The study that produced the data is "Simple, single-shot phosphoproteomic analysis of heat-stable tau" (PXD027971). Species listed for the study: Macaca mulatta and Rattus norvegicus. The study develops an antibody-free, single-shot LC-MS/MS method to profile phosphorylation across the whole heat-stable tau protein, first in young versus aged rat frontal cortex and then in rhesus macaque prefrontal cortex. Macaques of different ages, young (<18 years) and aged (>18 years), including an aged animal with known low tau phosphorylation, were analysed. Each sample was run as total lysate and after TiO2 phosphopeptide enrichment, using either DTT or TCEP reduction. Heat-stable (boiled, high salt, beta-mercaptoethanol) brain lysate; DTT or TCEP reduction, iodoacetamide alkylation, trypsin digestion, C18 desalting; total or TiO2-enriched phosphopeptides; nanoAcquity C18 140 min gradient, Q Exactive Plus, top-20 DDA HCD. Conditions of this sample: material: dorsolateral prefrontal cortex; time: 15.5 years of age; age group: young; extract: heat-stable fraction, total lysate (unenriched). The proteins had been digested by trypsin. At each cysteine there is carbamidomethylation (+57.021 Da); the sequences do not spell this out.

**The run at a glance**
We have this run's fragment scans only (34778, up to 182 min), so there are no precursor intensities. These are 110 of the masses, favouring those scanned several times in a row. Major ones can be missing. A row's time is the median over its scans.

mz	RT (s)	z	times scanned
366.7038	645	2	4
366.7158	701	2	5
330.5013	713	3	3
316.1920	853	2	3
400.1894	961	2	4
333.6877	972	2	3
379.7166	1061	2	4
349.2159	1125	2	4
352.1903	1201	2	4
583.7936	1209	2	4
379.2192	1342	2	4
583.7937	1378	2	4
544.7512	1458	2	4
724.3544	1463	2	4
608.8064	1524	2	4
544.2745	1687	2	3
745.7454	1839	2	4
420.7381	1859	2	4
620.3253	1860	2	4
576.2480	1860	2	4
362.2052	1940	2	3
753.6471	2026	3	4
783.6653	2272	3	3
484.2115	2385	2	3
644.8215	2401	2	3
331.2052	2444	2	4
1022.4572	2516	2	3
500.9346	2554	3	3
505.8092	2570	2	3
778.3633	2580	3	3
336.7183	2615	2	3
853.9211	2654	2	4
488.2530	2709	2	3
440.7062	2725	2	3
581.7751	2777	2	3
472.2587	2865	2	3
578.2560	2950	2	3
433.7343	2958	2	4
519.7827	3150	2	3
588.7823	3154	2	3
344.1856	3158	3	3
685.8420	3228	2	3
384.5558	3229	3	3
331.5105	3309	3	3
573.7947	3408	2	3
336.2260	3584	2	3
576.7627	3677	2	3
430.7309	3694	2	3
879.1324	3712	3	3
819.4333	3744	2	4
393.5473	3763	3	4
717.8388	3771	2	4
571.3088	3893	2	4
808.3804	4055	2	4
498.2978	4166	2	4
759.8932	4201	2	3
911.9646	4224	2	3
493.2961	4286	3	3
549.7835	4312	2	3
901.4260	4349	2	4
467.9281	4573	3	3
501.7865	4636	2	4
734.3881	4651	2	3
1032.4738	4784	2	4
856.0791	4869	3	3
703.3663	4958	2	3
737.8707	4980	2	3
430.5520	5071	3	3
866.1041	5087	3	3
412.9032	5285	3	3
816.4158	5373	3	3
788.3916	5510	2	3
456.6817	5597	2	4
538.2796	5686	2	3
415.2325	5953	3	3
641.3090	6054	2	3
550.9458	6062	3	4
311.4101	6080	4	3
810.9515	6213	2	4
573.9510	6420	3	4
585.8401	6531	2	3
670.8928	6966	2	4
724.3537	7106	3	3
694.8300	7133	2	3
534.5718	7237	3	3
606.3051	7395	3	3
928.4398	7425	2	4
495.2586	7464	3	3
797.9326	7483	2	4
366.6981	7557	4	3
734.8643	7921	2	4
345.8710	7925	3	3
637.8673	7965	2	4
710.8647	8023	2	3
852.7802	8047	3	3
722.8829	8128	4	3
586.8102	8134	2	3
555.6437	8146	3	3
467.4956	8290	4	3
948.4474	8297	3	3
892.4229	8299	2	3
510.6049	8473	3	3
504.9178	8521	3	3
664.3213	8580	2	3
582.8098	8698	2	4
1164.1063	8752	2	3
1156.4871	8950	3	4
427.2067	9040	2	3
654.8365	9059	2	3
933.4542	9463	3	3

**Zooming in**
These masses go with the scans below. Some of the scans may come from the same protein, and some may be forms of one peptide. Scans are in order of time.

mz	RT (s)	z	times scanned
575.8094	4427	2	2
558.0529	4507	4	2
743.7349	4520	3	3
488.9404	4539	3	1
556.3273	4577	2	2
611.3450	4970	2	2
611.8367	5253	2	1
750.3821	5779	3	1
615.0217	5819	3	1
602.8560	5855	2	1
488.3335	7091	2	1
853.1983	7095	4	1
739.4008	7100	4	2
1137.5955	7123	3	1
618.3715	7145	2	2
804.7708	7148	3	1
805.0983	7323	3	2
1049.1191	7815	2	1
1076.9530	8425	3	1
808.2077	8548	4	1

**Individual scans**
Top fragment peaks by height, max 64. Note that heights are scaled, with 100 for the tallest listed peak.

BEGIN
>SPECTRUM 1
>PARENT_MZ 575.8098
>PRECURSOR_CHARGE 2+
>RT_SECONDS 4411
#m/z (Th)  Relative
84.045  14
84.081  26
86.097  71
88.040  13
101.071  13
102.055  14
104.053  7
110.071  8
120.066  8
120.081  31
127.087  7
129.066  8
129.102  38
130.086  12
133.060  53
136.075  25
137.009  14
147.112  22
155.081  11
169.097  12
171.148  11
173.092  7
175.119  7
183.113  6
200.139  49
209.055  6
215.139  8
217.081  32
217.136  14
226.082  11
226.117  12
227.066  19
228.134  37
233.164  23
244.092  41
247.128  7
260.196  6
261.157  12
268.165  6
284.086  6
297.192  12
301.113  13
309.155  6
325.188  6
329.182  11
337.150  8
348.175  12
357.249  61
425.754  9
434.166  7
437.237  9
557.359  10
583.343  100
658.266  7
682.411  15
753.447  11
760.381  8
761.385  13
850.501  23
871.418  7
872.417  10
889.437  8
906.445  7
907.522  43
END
Suggested sequence: DQGPAVPEPLK
Match probability: 99%
Marked peaks: {"583.34": "y5", "86.10": "imm L/I", "357.25": "y3", "907.52": "y9", "244.09": "b2", "129.10": "y1-18", "84.08": "imm K-17", "850.50": "y8", "147.11": "y1", "227.07": "b2-17", "682.41": "y6", "102.06": "imm E", "84.05": "imm E-18", "101.07": "imm Q", "301.11": "b3", "88.04": "a1", "130.09": "y1-17", "226.12": "int. GPA", "169.10": "int. PA", "226.08": "b2-18", "753.45": "y7", "155.08": "int. GP", "425.75": "y8^2+", "437.24": "int. PEPL", "127.09": "int. GP-28", "325.19": "int. GPAV", "268.17": "int. PAV", "260.20": "y2", "284.09": "b3-17"}

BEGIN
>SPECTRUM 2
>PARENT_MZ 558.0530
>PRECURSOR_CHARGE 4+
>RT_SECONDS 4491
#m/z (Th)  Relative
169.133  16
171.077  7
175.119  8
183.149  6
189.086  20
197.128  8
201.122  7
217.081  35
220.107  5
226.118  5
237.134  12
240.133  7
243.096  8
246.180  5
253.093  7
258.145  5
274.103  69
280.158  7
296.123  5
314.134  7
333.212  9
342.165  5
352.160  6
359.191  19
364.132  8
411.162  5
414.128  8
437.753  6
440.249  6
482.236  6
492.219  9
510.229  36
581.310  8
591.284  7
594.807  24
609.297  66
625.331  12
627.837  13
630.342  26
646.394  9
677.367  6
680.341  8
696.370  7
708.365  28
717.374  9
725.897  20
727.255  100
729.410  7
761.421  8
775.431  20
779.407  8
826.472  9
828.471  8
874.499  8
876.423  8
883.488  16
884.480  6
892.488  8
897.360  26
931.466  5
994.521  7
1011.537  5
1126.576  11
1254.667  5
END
Suggested sequence: VHDSAVVAPVKN(deam)QGPVAPESVK
Match probability: 75%
Alternative assignments: VHDSAVVAPVKNQ(deam)GPVAPESVK (25%)
Same sequence; the site is what is uncertain.
Marked peaks for the leading candidate: {"274.10": "int. DSA", "609.30": "b6", "510.23": "b5", "708.37": "b7", "630.34": "y6", "725.90": "y14^2+", "883.49": "y9", "627.84": "y12^2+", "237.13": "b2", "625.33": "int. PVKN(deam)QG", "1126.58": "y11", "492.22": "b5-18", "826.47": "y8", "333.21": "y3", "717.37": "y14-17^2+", "761.42": "y15^2+", "779.41": "b8", "591.28": "b6-18", "994.52": "y10-17", "314.13": "int. PES", "729.41": "y7", "240.13": "int. SAV-18", "280.16": "y5^2+", "440.25": "int. PVKN(deam)", "352.16": "b3", "482.24": "a5", "677.37": "y13^2+", "884.48": "b18^2+", "1254.67": "y12", "258.15": "int. SAV", "411.16": "int. HDSA", "246.18": "y2", "296.12": "int. PES-18", "1011.54": "y10"}

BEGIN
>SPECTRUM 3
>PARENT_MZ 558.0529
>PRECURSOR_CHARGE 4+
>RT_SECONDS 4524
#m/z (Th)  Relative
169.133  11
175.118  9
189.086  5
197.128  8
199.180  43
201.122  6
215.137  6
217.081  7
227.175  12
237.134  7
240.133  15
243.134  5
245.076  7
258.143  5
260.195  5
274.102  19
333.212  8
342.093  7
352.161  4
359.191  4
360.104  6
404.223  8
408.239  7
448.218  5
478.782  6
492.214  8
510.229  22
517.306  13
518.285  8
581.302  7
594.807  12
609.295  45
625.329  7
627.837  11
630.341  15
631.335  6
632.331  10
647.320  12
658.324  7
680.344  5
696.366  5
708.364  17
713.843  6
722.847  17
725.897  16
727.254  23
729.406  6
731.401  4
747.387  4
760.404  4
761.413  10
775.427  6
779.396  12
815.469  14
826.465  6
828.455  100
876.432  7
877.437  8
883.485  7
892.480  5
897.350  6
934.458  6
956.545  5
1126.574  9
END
Suggested sequence: VHDSAVVAPVKN(deam)QGPVAPESVK
Match probability: 55%
Alternative assignments: VHDSAVVAPVKNQ(deam)GPVAPESVK (45%)
Same sequence; the site is what is uncertain.
Marked peaks for the leading candidate: {"609.30": "b6", "510.23": "b5", "274.10": "int. DSA", "708.36": "b7", "725.90": "y14^2+", "630.34": "y6", "240.13": "int. SAV-18", "779.40": "b8", "627.84": "y12^2+", "761.41": "y15^2+", "1126.57": "y11", "492.21": "b5-18", "333.21": "y3", "883.49": "y9", "237.13": "b2", "581.30": "a6", "625.33": "int. PVKN(deam)QG", "826.47": "y8", "729.41": "y7", "258.14": "int. SAV", "352.16": "b3"}

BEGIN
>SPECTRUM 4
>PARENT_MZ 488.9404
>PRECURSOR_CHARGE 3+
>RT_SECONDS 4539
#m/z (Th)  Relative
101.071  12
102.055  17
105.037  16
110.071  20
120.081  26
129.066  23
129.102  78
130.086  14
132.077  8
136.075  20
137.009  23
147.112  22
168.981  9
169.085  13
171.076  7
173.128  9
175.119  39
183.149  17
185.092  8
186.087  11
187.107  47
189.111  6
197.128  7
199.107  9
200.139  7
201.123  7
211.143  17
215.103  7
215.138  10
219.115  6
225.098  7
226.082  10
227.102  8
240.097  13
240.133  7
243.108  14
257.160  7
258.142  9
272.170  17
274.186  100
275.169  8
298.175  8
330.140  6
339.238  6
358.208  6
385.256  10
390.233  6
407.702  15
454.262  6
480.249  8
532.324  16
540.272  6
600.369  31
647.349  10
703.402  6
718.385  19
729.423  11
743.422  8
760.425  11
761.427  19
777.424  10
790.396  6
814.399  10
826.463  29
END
Suggested sequence: NQSPIVPEPLKN(deam)K
Match probability: 95%
Marked peaks: {"129.10": "y1-18", "187.11": "y3-17^2+", "600.37": "y5", "826.46": "y7", "147.11": "y1", "718.39": "b7-18", "102.06": "imm E", "243.11": "b2", "130.09": "y1-17", "101.07": "imm Q", "226.08": "b2-17", "298.18": "int. SPI", "225.10": "b2-18", "330.14": "b3", "540.27": "b5", "454.26": "y8-18^2+", "390.23": "y3", "339.24": "int. PLK"}

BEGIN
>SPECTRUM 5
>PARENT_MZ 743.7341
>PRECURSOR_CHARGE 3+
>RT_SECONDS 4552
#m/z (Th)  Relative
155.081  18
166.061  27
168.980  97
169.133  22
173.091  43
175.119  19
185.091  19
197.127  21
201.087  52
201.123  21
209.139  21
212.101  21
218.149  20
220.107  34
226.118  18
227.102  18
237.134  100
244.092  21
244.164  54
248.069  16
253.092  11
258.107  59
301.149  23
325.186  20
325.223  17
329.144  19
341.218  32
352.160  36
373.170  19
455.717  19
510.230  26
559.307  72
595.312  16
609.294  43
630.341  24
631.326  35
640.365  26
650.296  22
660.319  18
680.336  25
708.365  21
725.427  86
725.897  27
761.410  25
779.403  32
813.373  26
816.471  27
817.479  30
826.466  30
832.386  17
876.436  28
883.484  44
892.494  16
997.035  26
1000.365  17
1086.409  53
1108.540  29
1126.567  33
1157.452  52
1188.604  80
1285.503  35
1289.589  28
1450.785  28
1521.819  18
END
Suggested sequence: VHDSAVVAPVKNQ(deam)GPVAPESVK
Match probability: 50%
Alternative assignments: VHDSAVVAPVKN(deam)QGPVAPESVK (50%)
Same sequence; the site is what is uncertain.
Marked peaks for the leading candidate: {"237.13": "b2", "559.31": "y5", "883.48": "y9", "609.29": "b6", "352.16": "b3", "1126.57": "y11", "341.22": "int. AVVA", "779.40": "b8", "826.47": "y8", "1450.79": "y14", "725.90": "y14^2+", "997.04": "y20^2+", "510.23": "b5", "761.41": "y15^2+", "630.34": "y6", "209.14": "a2", "708.37": "b7", "325.19": "int. GPVA", "373.17": "int. DSAV", "1521.82": "y15", "325.22": "int. PVK"}

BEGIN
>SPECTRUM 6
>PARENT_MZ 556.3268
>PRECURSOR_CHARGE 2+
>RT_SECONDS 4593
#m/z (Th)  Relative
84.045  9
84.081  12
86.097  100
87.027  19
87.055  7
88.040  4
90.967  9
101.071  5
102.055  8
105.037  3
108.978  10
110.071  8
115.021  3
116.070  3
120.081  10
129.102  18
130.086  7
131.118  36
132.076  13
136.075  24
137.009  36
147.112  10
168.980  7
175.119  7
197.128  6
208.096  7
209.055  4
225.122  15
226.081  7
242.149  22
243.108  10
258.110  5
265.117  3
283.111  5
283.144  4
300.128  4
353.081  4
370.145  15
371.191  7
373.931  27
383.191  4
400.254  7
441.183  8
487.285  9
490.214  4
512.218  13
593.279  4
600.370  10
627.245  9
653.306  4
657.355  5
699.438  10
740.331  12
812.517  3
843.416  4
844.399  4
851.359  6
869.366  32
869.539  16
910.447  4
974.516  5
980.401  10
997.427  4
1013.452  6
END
Suggested sequence: NQGLVISGPVK
Match probability: 99%
Marked peaks: {"86.10": "imm L/I", "129.10": "y1-18", "869.54": "y9", "84.08": "imm K-17", "600.37": "y6", "699.44": "y7", "243.11": "b2", "147.11": "y1", "487.29": "y5", "84.05": "imm Q-17", "400.25": "y4", "226.08": "b2-17", "87.06": "a1", "130.09": "y1-17", "101.07": "imm Q", "300.13": "b3", "812.52": "y8"}

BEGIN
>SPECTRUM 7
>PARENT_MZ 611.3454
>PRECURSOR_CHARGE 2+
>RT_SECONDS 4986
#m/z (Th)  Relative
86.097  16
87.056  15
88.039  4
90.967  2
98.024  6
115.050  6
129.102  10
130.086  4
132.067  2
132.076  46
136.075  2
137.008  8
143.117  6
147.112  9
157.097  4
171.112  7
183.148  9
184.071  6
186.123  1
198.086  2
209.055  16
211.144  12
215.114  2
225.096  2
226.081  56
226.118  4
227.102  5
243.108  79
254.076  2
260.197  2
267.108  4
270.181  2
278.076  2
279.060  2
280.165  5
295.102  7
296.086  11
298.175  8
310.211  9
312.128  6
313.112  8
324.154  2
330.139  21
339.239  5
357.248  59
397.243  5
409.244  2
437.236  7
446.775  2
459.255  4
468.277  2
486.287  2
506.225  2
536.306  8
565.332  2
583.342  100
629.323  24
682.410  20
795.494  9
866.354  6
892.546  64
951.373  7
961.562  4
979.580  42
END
Relative to scan 4, the neutral mass is about 243.12 Da lighter. The peaks in common include scan 4's b2, b3 and y1. Moved by the same mass: scan 4's y5 to 357.25 (y3 here), y7 to 583.34 (y5 here).
Suggested sequence: NQSPIVPEPLK
Match probability: 99%
Marked peaks: {"583.34": "y5", "243.11": "b2", "892.55": "y8", "357.25": "y3", "226.08": "b2-17", "979.58": "y9", "330.14": "b3", "682.41": "y6", "86.10": "imm L/I", "87.06": "a1", "211.14": "int. PI", "129.10": "y1-18", "147.11": "y1", "795.49": "y7", "310.21": "int. PIV", "183.15": "int. PI-28", "313.11": "b3-17", "536.31": "int. PIVPE", "298.18": "int. SPI", "437.24": "int. PEPL", "312.13": "b3-18", "280.17": "int. SPI-18", "397.24": "int. SPIV", "339.24": "y3-18", "227.10": "int. PE", "130.09": "y1-17", "961.56": "y9-18", "446.78": "y8^2+", "468.28": "y4-18", "215.11": "a2", "565.33": "y5-18", "486.29": "y4", "225.10": "b2-18", "260.20": "y2", "324.15": "int. PEP"}

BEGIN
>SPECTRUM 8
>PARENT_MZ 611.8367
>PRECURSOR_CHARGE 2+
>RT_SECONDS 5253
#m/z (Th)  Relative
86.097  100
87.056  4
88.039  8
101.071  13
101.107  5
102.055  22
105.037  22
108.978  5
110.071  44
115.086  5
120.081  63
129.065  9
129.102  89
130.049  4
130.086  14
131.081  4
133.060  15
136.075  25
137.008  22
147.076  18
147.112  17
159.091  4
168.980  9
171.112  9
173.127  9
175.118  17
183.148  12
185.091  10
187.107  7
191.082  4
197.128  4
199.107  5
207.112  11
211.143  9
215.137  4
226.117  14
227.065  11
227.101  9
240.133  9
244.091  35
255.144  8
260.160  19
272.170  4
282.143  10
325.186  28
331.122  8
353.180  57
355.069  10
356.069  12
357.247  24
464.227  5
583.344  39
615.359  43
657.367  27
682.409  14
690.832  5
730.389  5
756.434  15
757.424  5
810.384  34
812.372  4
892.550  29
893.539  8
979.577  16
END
Against scan 7, this peptide measures about 0.98 Da heavier. Shared peaks include that scan's y1, y3, y5, y6, y8 and y9. Moved by the same mass: scan 7's b2 to 244.09, b3 to 331.12.
Suggested sequence: NQ(deam)SPIVPEPLK
Match probability: 60%
Alternative assignments: N(deam)QSPIVPEPLK (40%)
Same sequence; the site is what is uncertain.
Marked peaks for the leading candidate: {"86.10": "imm L/I", "129.10": "y1-18", "583.34": "y5", "244.09": "b2", "892.55": "y8", "357.25": "y3", "102.06": "imm E", "147.11": "y1", "979.58": "y9", "682.41": "y6", "130.09": "y1-17", "227.07": "b2-17", "331.12": "b3", "101.11": "imm K", "87.06": "a1"}

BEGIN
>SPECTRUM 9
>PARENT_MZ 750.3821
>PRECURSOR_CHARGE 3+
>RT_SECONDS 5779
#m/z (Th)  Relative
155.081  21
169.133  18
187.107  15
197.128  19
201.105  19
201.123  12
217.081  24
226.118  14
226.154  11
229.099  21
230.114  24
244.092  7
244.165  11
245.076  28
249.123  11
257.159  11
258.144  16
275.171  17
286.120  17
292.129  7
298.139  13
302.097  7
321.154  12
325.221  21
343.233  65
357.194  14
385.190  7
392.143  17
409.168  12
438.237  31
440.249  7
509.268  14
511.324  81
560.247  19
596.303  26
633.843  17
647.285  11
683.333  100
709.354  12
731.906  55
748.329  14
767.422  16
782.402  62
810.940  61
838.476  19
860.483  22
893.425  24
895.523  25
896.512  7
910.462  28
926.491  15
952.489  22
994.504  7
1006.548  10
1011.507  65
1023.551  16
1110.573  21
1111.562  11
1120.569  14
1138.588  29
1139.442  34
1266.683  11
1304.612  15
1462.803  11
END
Suggested sequence: DEGPMVSAPVKDQGPMVPAPVK
Match probability: 99%
Marked peaks: {"511.32": "y5", "343.23": "y3", "810.94": "y16^2+", "731.91": "y14^2+", "1138.59": "y11", "245.08": "b2", "217.08": "a2", "860.48": "y17^2+", "325.22": "y3-18", "838.48": "y8", "633.84": "y12^2+", "286.12": "int. GPM", "258.14": "int. VSA", "1023.55": "y10", "767.42": "y15^2+", "1120.57": "y11-18", "1266.68": "y12", "1462.80": "y14", "302.10": "b3", "385.19": "int. GPMV", "440.25": "int. PVKD"}
Likely co-fragmented peptide: MDKNASTFEDVTQVSSAYQK, 3+, precursor 750.35. Ions: y2 275.17, y4 509.27, b5 560.25, y5 596.30, y6 683.33, b7 748.33, y7 782.40, y8 910.46, y9 1011.51, y10 1110.57

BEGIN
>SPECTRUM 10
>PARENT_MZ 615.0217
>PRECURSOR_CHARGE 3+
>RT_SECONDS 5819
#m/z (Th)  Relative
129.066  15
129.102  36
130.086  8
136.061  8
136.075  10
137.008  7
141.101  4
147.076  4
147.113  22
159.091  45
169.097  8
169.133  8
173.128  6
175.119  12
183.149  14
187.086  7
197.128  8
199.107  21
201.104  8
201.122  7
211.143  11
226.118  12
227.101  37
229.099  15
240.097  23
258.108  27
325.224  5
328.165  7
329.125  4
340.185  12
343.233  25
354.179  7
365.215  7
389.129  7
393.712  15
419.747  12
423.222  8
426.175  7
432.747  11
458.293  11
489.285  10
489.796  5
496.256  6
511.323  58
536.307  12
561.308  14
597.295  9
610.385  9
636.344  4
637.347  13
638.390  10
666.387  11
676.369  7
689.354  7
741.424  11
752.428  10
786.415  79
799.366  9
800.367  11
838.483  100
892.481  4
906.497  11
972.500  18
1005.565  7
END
Suggested sequence: IPEPVKNQVPMVPAPVK
Match probability: 99%
Marked peaks: {"838.48": "y8", "511.32": "y5", "129.10": "y1-18", "343.23": "y3", "147.11": "y1", "183.15": "a2", "536.31": "b5", "419.75": "y8^2+", "340.19": "b3", "211.14": "b2", "666.39": "int. PVKNQV", "741.42": "y7", "906.50": "b8", "752.43": "y14^2+", "610.39": "y6", "130.09": "y1-17", "423.22": "int. PEPV", "365.22": "int. VPAP", "328.17": "int. VPM", "1005.57": "b9", "496.26": "int. PMVPA", "325.22": "y3-18"}

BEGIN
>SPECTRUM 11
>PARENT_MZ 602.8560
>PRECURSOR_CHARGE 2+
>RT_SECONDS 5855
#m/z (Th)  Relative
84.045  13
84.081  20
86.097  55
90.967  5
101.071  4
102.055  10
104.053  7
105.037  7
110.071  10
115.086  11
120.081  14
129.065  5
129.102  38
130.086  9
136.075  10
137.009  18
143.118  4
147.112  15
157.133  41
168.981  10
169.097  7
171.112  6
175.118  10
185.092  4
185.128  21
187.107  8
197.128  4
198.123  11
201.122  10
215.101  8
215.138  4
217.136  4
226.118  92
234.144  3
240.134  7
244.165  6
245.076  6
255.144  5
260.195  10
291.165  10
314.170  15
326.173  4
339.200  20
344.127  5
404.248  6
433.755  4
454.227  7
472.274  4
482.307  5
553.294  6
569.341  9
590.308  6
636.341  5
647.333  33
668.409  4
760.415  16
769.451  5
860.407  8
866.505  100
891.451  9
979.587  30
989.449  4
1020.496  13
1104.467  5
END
Suggested sequence: PQLPTVSPLPR
Match probability: 99%
Marked peaks: {"866.51": "y8", "226.12": "b2", "86.10": "imm L/I", "979.59": "y9", "339.20": "b3", "84.05": "imm Q-17", "198.12": "a2", "201.12": "int. TV", "175.12": "y1", "569.34": "y5", "187.11": "int. VS", "169.10": "int. VS-18", "769.45": "y7", "255.14": "y2-17", "482.31": "y4", "101.07": "imm Q", "433.76": "y8^2+", "668.41": "y6", "185.09": "int. SP"}

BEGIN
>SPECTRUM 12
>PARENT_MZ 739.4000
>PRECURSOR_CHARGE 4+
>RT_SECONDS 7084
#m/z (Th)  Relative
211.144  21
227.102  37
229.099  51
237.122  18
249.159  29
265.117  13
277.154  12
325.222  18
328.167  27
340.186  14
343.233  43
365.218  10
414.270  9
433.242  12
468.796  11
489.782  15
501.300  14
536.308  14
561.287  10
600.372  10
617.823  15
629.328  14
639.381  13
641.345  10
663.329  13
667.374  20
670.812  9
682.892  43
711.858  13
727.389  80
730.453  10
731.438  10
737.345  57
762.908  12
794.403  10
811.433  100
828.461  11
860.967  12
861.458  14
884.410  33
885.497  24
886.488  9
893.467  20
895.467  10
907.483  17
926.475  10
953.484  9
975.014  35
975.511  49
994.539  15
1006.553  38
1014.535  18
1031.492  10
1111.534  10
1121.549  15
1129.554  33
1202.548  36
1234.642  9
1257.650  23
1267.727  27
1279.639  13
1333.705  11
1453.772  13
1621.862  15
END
Compared with scan 10, the neutral mass is about 1111.53 Da heavier. Recurring here: that scan's b2, b3, b5 and y3.
Suggested sequence: IPEPVKN(deam)QVPMVPAPVKDEGPMVSAPVK
Match probability: 55%
Alternative assignments: IPEPVKNQ(deam)VPMVPAPVKDEGPMVSAPVK (40%)
Same sequence; the site is what is uncertain.
Marked peaks for the leading candidate: {"811.43": "y16^2+", "727.39": "y14^2+", "229.10": "int. PM", "975.51": "y19^2+ isotope", "343.23": "y3", "1006.55": "b9", "227.10": "int. PE", "975.01": "y19^2+", "1129.55": "y11", "328.17": "int. VPM", "1257.65": "y12", "211.14": "b2", "667.37": "int. PVKN(deam)QV", "1014.54": "y10", "325.22": "y3-18", "907.48": "b8", "1621.86": "y16", "617.82": "b11^2+", "536.31": "b5", "501.30": "y5", "340.19": "b3", "629.33": "y12^2+", "1453.77": "y14", "860.97": "y17^2+", "762.91": "y15^2+", "1333.71": "b12", "828.46": "y8", "365.22": "int. VPAP", "1111.53": "y11-18", "600.37": "y6", "1234.64": "b11", "414.27": "y4"}

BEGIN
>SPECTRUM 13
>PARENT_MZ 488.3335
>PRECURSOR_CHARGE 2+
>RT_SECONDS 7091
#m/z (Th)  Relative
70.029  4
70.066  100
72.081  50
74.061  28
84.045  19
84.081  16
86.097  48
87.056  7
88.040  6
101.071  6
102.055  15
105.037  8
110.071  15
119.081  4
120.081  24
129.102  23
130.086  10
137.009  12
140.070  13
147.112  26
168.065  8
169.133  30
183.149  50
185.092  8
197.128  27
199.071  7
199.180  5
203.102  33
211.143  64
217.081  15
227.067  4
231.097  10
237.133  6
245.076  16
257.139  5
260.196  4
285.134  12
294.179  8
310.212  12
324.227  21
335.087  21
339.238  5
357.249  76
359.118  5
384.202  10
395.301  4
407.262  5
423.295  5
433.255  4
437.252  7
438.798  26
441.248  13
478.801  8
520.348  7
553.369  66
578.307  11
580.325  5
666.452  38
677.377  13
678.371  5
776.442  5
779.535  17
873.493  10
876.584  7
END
Suggested sequence: VPIIPVPLK
Match probability: 99%
Marked peaks: {"70.07": "imm P", "357.25": "y3", "553.37": "y5", "211.14": "int. PI", "72.08": "imm V", "183.15": "int. PI-28", "86.10": "imm L/I", "666.45": "y6", "169.13": "a2", "197.13": "b2", "147.11": "y1", "438.80": "y8^2+", "129.10": "y1-18", "324.23": "int. PII", "779.54": "y7", "84.08": "imm K-17", "310.21": "b3", "130.09": "y1-17", "294.18": "int. PVP", "520.35": "b5", "876.58": "y8", "407.26": "int. IPVP", "339.24": "y3-18", "423.30": "b4", "260.20": "y2", "395.30": "a4"}

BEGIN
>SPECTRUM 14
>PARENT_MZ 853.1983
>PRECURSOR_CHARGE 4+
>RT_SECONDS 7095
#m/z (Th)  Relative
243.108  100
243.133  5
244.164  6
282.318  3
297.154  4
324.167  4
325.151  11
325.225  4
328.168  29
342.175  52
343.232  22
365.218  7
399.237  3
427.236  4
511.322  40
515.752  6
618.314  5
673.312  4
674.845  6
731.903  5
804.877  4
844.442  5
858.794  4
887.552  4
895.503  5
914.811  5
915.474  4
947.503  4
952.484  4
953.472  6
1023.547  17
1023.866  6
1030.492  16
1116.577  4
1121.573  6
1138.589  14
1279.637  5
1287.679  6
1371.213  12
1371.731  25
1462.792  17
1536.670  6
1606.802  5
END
Relative to scan 9, the neutral mass is about 1160.64 Da heavier. The peaks in common include scan 9's y3, y5, y11, y14 and y14^2+.
Suggested sequence: NQVPMVPAPVKDEGPMVSAPVKDQGPMVPAPVK
Match probability: 90%
Marked peaks: {"243.11": "b2", "342.18": "b3", "511.32": "y5", "328.17": "int. VPM", "343.23": "y3", "1462.79": "y14", "1138.59": "y11", "1371.21": "y27^2+", "325.15": "b3-17", "365.22": "int. VPAP", "1121.57": "y11-17", "731.90": "y14^2+", "895.50": "y9", "427.24": "int. VPMV", "325.23": "y3-18", "947.50": "y28^3+", "324.17": "b3-18"}

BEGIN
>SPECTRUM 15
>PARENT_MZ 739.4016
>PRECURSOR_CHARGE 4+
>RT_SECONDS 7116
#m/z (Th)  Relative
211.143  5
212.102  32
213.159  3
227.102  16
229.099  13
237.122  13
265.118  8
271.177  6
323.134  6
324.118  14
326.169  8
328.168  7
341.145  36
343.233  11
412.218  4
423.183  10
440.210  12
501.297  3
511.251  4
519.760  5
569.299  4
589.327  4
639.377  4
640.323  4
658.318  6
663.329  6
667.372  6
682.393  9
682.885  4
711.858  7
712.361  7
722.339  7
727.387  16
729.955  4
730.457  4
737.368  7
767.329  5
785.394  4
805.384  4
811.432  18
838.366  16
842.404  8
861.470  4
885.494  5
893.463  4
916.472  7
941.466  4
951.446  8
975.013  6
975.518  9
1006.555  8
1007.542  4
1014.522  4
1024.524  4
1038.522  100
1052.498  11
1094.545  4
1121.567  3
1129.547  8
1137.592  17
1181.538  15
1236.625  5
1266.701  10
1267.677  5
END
Suggested sequence: IPEPVKNQ(deam)VPMVPAPVKDEGPMVSAPVK
Match probability: 40%
Alternative assignments: IPEPVKN(deam)QVPMVPAPVKDEGPMVSAPVK (40%)
Same sequence; the site is what is uncertain.
Marked peaks for the leading candidate: {"811.43": "y16^2+", "727.39": "y14^2+", "343.23": "y3", "975.52": "y19^2+ isotope", "1006.56": "b9", "1129.55": "y11", "975.01": "y19^2+", "211.14": "b2", "1014.52": "y10", "501.30": "y5"}

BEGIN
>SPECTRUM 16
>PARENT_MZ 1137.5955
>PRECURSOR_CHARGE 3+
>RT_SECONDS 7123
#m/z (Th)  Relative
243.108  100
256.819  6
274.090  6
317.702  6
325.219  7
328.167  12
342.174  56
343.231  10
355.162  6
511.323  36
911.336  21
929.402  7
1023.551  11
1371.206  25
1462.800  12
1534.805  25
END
Suggested sequence: NQVPMVPAPVKDEGPMVSAPVKDQGPMVPAPVK picked at isotope +1
Match probability: 60%
Marked peaks: {"243.11": "b2", "342.17": "b3", "511.32": "y5", "1371.21": "y27^2+", "1534.81": "y30^2+", "1462.80": "y14", "328.17": "int. VPM", "1023.55": "y10", "343.23": "y3", "325.22": "y3-18"}

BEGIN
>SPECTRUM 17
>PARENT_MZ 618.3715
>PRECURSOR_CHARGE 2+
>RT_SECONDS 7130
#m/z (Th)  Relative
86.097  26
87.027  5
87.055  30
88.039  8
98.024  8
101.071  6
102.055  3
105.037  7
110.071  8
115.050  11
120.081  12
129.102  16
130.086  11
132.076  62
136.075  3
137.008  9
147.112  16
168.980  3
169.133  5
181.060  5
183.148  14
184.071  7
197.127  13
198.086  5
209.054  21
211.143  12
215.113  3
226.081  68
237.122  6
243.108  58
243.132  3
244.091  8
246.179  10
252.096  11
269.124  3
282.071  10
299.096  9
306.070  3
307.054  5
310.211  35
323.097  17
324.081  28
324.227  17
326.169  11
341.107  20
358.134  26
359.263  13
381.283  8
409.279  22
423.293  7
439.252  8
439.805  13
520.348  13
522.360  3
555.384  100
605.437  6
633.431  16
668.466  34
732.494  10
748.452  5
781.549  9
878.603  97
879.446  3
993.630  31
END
Suggested sequence: NQDPILPVLVK
Match probability: 99%
Marked peaks: {"555.38": "y5", "878.60": "y8", "226.08": "b2-17", "243.11": "b2", "310.21": "int. LPV", "668.47": "y6", "993.63": "y9", "87.06": "a1", "86.10": "imm L/I", "358.13": "b3", "409.28": "int. PVLV", "341.11": "b3-17", "324.23": "int. PIL", "129.10": "y1-18", "633.43": "int. PILPVL", "147.11": "y1", "183.15": "int. PI-28", "439.81": "y8^2+", "197.13": "int. PV", "520.35": "int. PILPV", "359.26": "y3", "211.14": "int. PI", "326.17": "int. DPI", "130.09": "y1-17", "246.18": "y2", "781.55": "y7", "244.09": "int. QD", "439.25": "int. DPIL", "88.04": "imm D", "423.29": "int. ILPV", "101.07": "imm Q", "169.13": "int. PV-28", "215.11": "a2"}

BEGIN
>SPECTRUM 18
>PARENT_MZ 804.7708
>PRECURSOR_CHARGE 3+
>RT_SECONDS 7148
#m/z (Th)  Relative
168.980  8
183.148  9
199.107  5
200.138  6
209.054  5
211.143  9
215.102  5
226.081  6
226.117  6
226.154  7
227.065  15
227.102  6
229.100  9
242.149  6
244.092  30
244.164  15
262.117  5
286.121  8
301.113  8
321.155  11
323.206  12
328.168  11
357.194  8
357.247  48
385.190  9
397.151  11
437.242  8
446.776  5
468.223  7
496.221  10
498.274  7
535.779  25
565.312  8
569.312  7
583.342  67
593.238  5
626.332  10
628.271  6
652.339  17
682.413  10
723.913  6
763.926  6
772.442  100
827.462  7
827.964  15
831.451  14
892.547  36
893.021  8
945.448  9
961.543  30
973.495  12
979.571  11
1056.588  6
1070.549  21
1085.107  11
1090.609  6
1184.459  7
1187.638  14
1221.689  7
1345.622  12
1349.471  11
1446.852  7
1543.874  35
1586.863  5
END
Relative to scan 7, this peptide measures about 1190.61 Da heavier. Shared peaks include that scan's y3, y5, y6, y8, y8^2+ and y9.
Suggested sequence: DQGPMVLQPPKNQSPIVPEPLK
Match probability: 98%
Marked peaks: {"772.44": "y14^2+", "583.34": "y5", "357.25": "y3", "892.55": "y8", "1543.87": "y14", "244.09": "b2", "652.34": "int. PPKNQS", "227.07": "b2-17", "827.96": "y15-17^2+", "323.21": "int. PPK", "328.17": "int. PMV", "1085.11": "y20^2+", "979.57": "y9", "682.41": "y6", "183.15": "int. PI-28", "385.19": "int. GPMV", "211.14": "int. PI", "229.10": "int. PM", "301.11": "b3", "286.12": "int. GPM", "893.02": "y16^2+", "1221.69": "y11", "827.46": "y15-18^2+", "569.31": "int. PMVLQ", "226.15": "int. PK", "1090.61": "y10-17", "227.10": "int. PE", "723.91": "y13^2+", "628.27": "b6", "763.93": "y14-17^2+", "1056.59": "y19^2+", "226.08": "b2-18", "226.12": "int. QP", "242.15": "int. LQ", "199.11": "int. PE-28", "446.78": "y8^2+"}

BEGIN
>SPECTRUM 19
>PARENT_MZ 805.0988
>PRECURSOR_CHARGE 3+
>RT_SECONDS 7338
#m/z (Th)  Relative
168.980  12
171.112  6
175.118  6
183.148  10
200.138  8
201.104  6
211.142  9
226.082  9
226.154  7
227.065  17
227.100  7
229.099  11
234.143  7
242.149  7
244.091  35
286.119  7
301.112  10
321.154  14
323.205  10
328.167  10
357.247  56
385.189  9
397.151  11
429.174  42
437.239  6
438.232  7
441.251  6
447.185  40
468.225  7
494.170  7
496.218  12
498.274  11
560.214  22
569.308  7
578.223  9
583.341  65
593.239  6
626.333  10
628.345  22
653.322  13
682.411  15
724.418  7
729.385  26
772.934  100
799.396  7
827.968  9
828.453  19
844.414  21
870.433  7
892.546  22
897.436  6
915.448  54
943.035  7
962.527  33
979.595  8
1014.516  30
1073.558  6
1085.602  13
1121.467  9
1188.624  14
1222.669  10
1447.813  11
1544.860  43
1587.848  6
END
Suggested sequence: DQGPMVLQPPKNQ(deam)SPIVPEPLK
Match probability: 50%
Alternative assignments: DQGPMVLQPPKN(deam)QSPIVPEPLK (50%)
Same sequence; the site is what is uncertain.
Marked peaks for the leading candidate: {"772.93": "y14^2+", "583.34": "y5", "357.25": "y3", "1544.86": "y14", "244.09": "b2", "892.55": "y8", "828.45": "y15-17^2+", "227.07": "b2-17", "682.41": "y6", "1085.60": "y20^2+", "653.32": "b12^2+", "229.10": "int. PM", "1447.81": "y13", "323.21": "int. PPK", "328.17": "int. PMV", "183.15": "int. PI-28", "1222.67": "y11", "301.11": "b3", "827.97": "y15-18^2+", "226.08": "b2-18", "385.19": "int. GPMV", "211.14": "int. PI", "724.42": "y13^2+", "227.10": "int. PE", "286.12": "int. GPM", "242.15": "int. LQ", "943.04": "y17^2+", "226.15": "int. PK", "569.31": "int. PMVLQ", "201.10": "int. PM-28", "437.24": "int. PEPL", "441.25": "int. PMVL"}

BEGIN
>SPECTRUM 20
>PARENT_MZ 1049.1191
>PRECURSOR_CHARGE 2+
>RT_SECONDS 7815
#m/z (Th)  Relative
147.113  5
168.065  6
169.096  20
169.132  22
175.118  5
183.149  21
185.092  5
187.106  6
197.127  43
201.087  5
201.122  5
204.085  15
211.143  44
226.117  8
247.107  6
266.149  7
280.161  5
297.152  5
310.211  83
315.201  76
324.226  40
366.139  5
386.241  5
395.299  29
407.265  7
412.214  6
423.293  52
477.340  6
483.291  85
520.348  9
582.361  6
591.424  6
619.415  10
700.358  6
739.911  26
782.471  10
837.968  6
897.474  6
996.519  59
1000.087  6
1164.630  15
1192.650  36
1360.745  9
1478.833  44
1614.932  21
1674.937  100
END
Against scan 13, the neutral mass is about 1121.57 Da heavier. Recurring here: scan 13's b2, b3, b4, b5 and y1. Moved by the same mass: that scan's y3 to 1478.83 (y14 here), y5 to 1674.94 (y16 here).
Suggested sequence: VPIIPVPLKDQDSLVPAPAK
Match probability: 99%
Marked peaks: {"1674.94": "y16", "483.29": "y5", "310.21": "b3", "315.20": "y3", "423.29": "b4", "1478.83": "y14", "211.14": "int. PI", "197.13": "b2", "324.23": "int. PII", "395.30": "a4", "739.91": "y14^2+", "169.13": "a2", "1614.93": "b15", "183.15": "int. PI-28", "169.10": "int. PA", "782.47": "y8", "619.42": "b6", "520.35": "b5", "266.15": "int. PAP", "407.27": "int. IPVP", "837.97": "y16^2+", "591.42": "a6", "582.36": "y6", "147.11": "y1", "386.24": "y4", "201.12": "y2-17"}

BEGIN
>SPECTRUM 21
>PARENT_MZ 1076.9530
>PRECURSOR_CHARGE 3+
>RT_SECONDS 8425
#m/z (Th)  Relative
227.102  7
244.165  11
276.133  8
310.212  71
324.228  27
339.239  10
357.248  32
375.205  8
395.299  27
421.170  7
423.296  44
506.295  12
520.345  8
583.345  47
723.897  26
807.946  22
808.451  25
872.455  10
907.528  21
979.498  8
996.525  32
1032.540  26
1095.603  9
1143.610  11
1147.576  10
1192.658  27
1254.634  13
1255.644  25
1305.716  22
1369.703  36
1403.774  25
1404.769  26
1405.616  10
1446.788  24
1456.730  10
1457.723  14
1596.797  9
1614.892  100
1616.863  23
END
Compared with scan 20, this peptide measures about 1131.61 Da heavier. Recurring here: scan 20's b3, b4 and b5. Shifted by that mass, divided by the ion's charge: that scan's y3 to 1446.79 (y14 here), y5 to 1614.89 (y16 here), y14^2+ to 1305.72 (y25^2+ here), y16^2+ to 1403.77 (y27^2+ here).
Suggested sequence: VPIIPVPLKDQDSLVPAPAKDQGPAVPEPLK
Match probability: 90%
Marked peaks: {"1614.89": "y16", "310.21": "b3", "583.35": "y5", "423.30": "b4", "357.25": "y3", "324.23": "int. PII", "395.30": "a4", "723.90": "y14^2+", "1403.77": "y27^2+", "808.45": "y16^2+ isotope", "1446.79": "y14", "1305.72": "y25^2+", "807.95": "y16^2+", "907.53": "y9", "339.24": "y3-18", "520.35": "b5", "227.10": "int. PE"}

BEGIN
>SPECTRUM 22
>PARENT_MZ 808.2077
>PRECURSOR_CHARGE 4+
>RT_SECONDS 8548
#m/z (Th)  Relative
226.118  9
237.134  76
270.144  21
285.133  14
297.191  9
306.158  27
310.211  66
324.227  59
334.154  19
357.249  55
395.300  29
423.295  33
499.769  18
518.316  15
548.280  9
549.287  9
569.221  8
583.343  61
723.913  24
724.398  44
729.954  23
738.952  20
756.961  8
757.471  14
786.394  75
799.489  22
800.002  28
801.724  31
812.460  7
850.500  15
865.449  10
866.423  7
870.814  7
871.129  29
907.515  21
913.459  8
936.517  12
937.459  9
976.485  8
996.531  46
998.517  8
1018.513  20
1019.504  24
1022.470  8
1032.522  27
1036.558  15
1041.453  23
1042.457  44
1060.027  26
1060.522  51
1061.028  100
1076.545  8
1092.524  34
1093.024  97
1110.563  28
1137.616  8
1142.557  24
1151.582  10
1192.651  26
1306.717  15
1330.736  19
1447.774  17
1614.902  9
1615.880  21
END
Against scan 21, this peptide measures about 0.96 Da heavier. Shared peaks include that scan's b3, b4, y3, y5 and y9. Shifted by that mass: that scan's y14 to 1447.77, y16 to 1615.88.
Suggested sequence: VPIIPVPLKDQDSLVPAPAKDQ(deam)GPAVPEPLK
Match probability: 90%
Marked peaks: {"310.21": "b3", "583.34": "y5", "324.23": "int. PII", "357.25": "y3", "724.40": "y14^2+", "423.30": "b4", "871.13": "y25^3+", "395.30": "a4", "907.52": "y9", "1615.88": "y16", "1447.77": "y14", "850.50": "y8", "1036.56": "y10", "936.52": "y27^3+", "1151.58": "y11", "297.19": "int. PAK", "226.12": "int. GPA"}

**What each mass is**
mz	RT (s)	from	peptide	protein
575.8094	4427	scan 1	DQGPAVPEPLK	MAP6
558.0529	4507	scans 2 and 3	VHDSAVVAPVKN(deam)QGPVAPESVK (site uncertain)	MAP6
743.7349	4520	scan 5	VHDSAVVAPVKNQ(deam)GPVAPESVK (site uncertain)	MAP6
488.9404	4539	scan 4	NQSPIVPEPLKN(deam)K	MAP6
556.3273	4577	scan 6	NQGLVISGPVK	MAP6
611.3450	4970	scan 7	NQSPIVPEPLK	MAP6
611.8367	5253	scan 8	NQ(deam)SPIVPEPLK (site uncertain)	MAP6
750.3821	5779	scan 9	DEGPMVSAPVKDQGPMVPAPVK	MAP6
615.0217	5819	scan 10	IPEPVKNQVPMVPAPVK	MAP6
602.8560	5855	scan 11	PQLPTVSPLPR	MAP6
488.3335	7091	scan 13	VPIIPVPLK	MAP6
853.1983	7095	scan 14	NQVPMVPAPVKDEGPMVSAPVKDQGPMVPAPVK	MAP6
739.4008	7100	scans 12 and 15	IPEPVKN(deam)QVPMVPAPVKDEGPMVSAPVK (site uncertain)	MAP6
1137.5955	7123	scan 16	NQVPMVPAPVKDEGPMVSAPVKDQGPMVPAPVK picked at isotope +1 (uncertain)	MAP6, if the peptide is right
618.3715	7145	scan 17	NQDPILPVLVK	MAP6
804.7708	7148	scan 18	DQGPMVLQPPKNQSPIVPEPLK	MAP6
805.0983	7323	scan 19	DQGPMVLQPPKNQ(deam)SPIVPEPLK (site uncertain)	MAP6
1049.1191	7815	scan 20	VPIIPVPLKDQDSLVPAPAK	MAP6
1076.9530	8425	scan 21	VPIIPVPLKDQDSLVPAPAKDQGPAVPEPLK	MAP6
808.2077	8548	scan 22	VPIIPVPLKDQDSLVPAPAKDQ(deam)GPAVPEPLK	MAP6

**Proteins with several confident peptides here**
- Scans 1, 2, 3, 4, 5, 6, 7, 8, 9, 10, 11, 12, 13, 14, 17, 18, 19, 20, 21 and 22: 15 peptides of Microtubule associated protein 6 (MAP6, A0A5F8AFI8). These scans cover residues 567-605, 650-660, 672-759 and 766-776 of its 792 residues. Scans 15 and 16 may belong here too.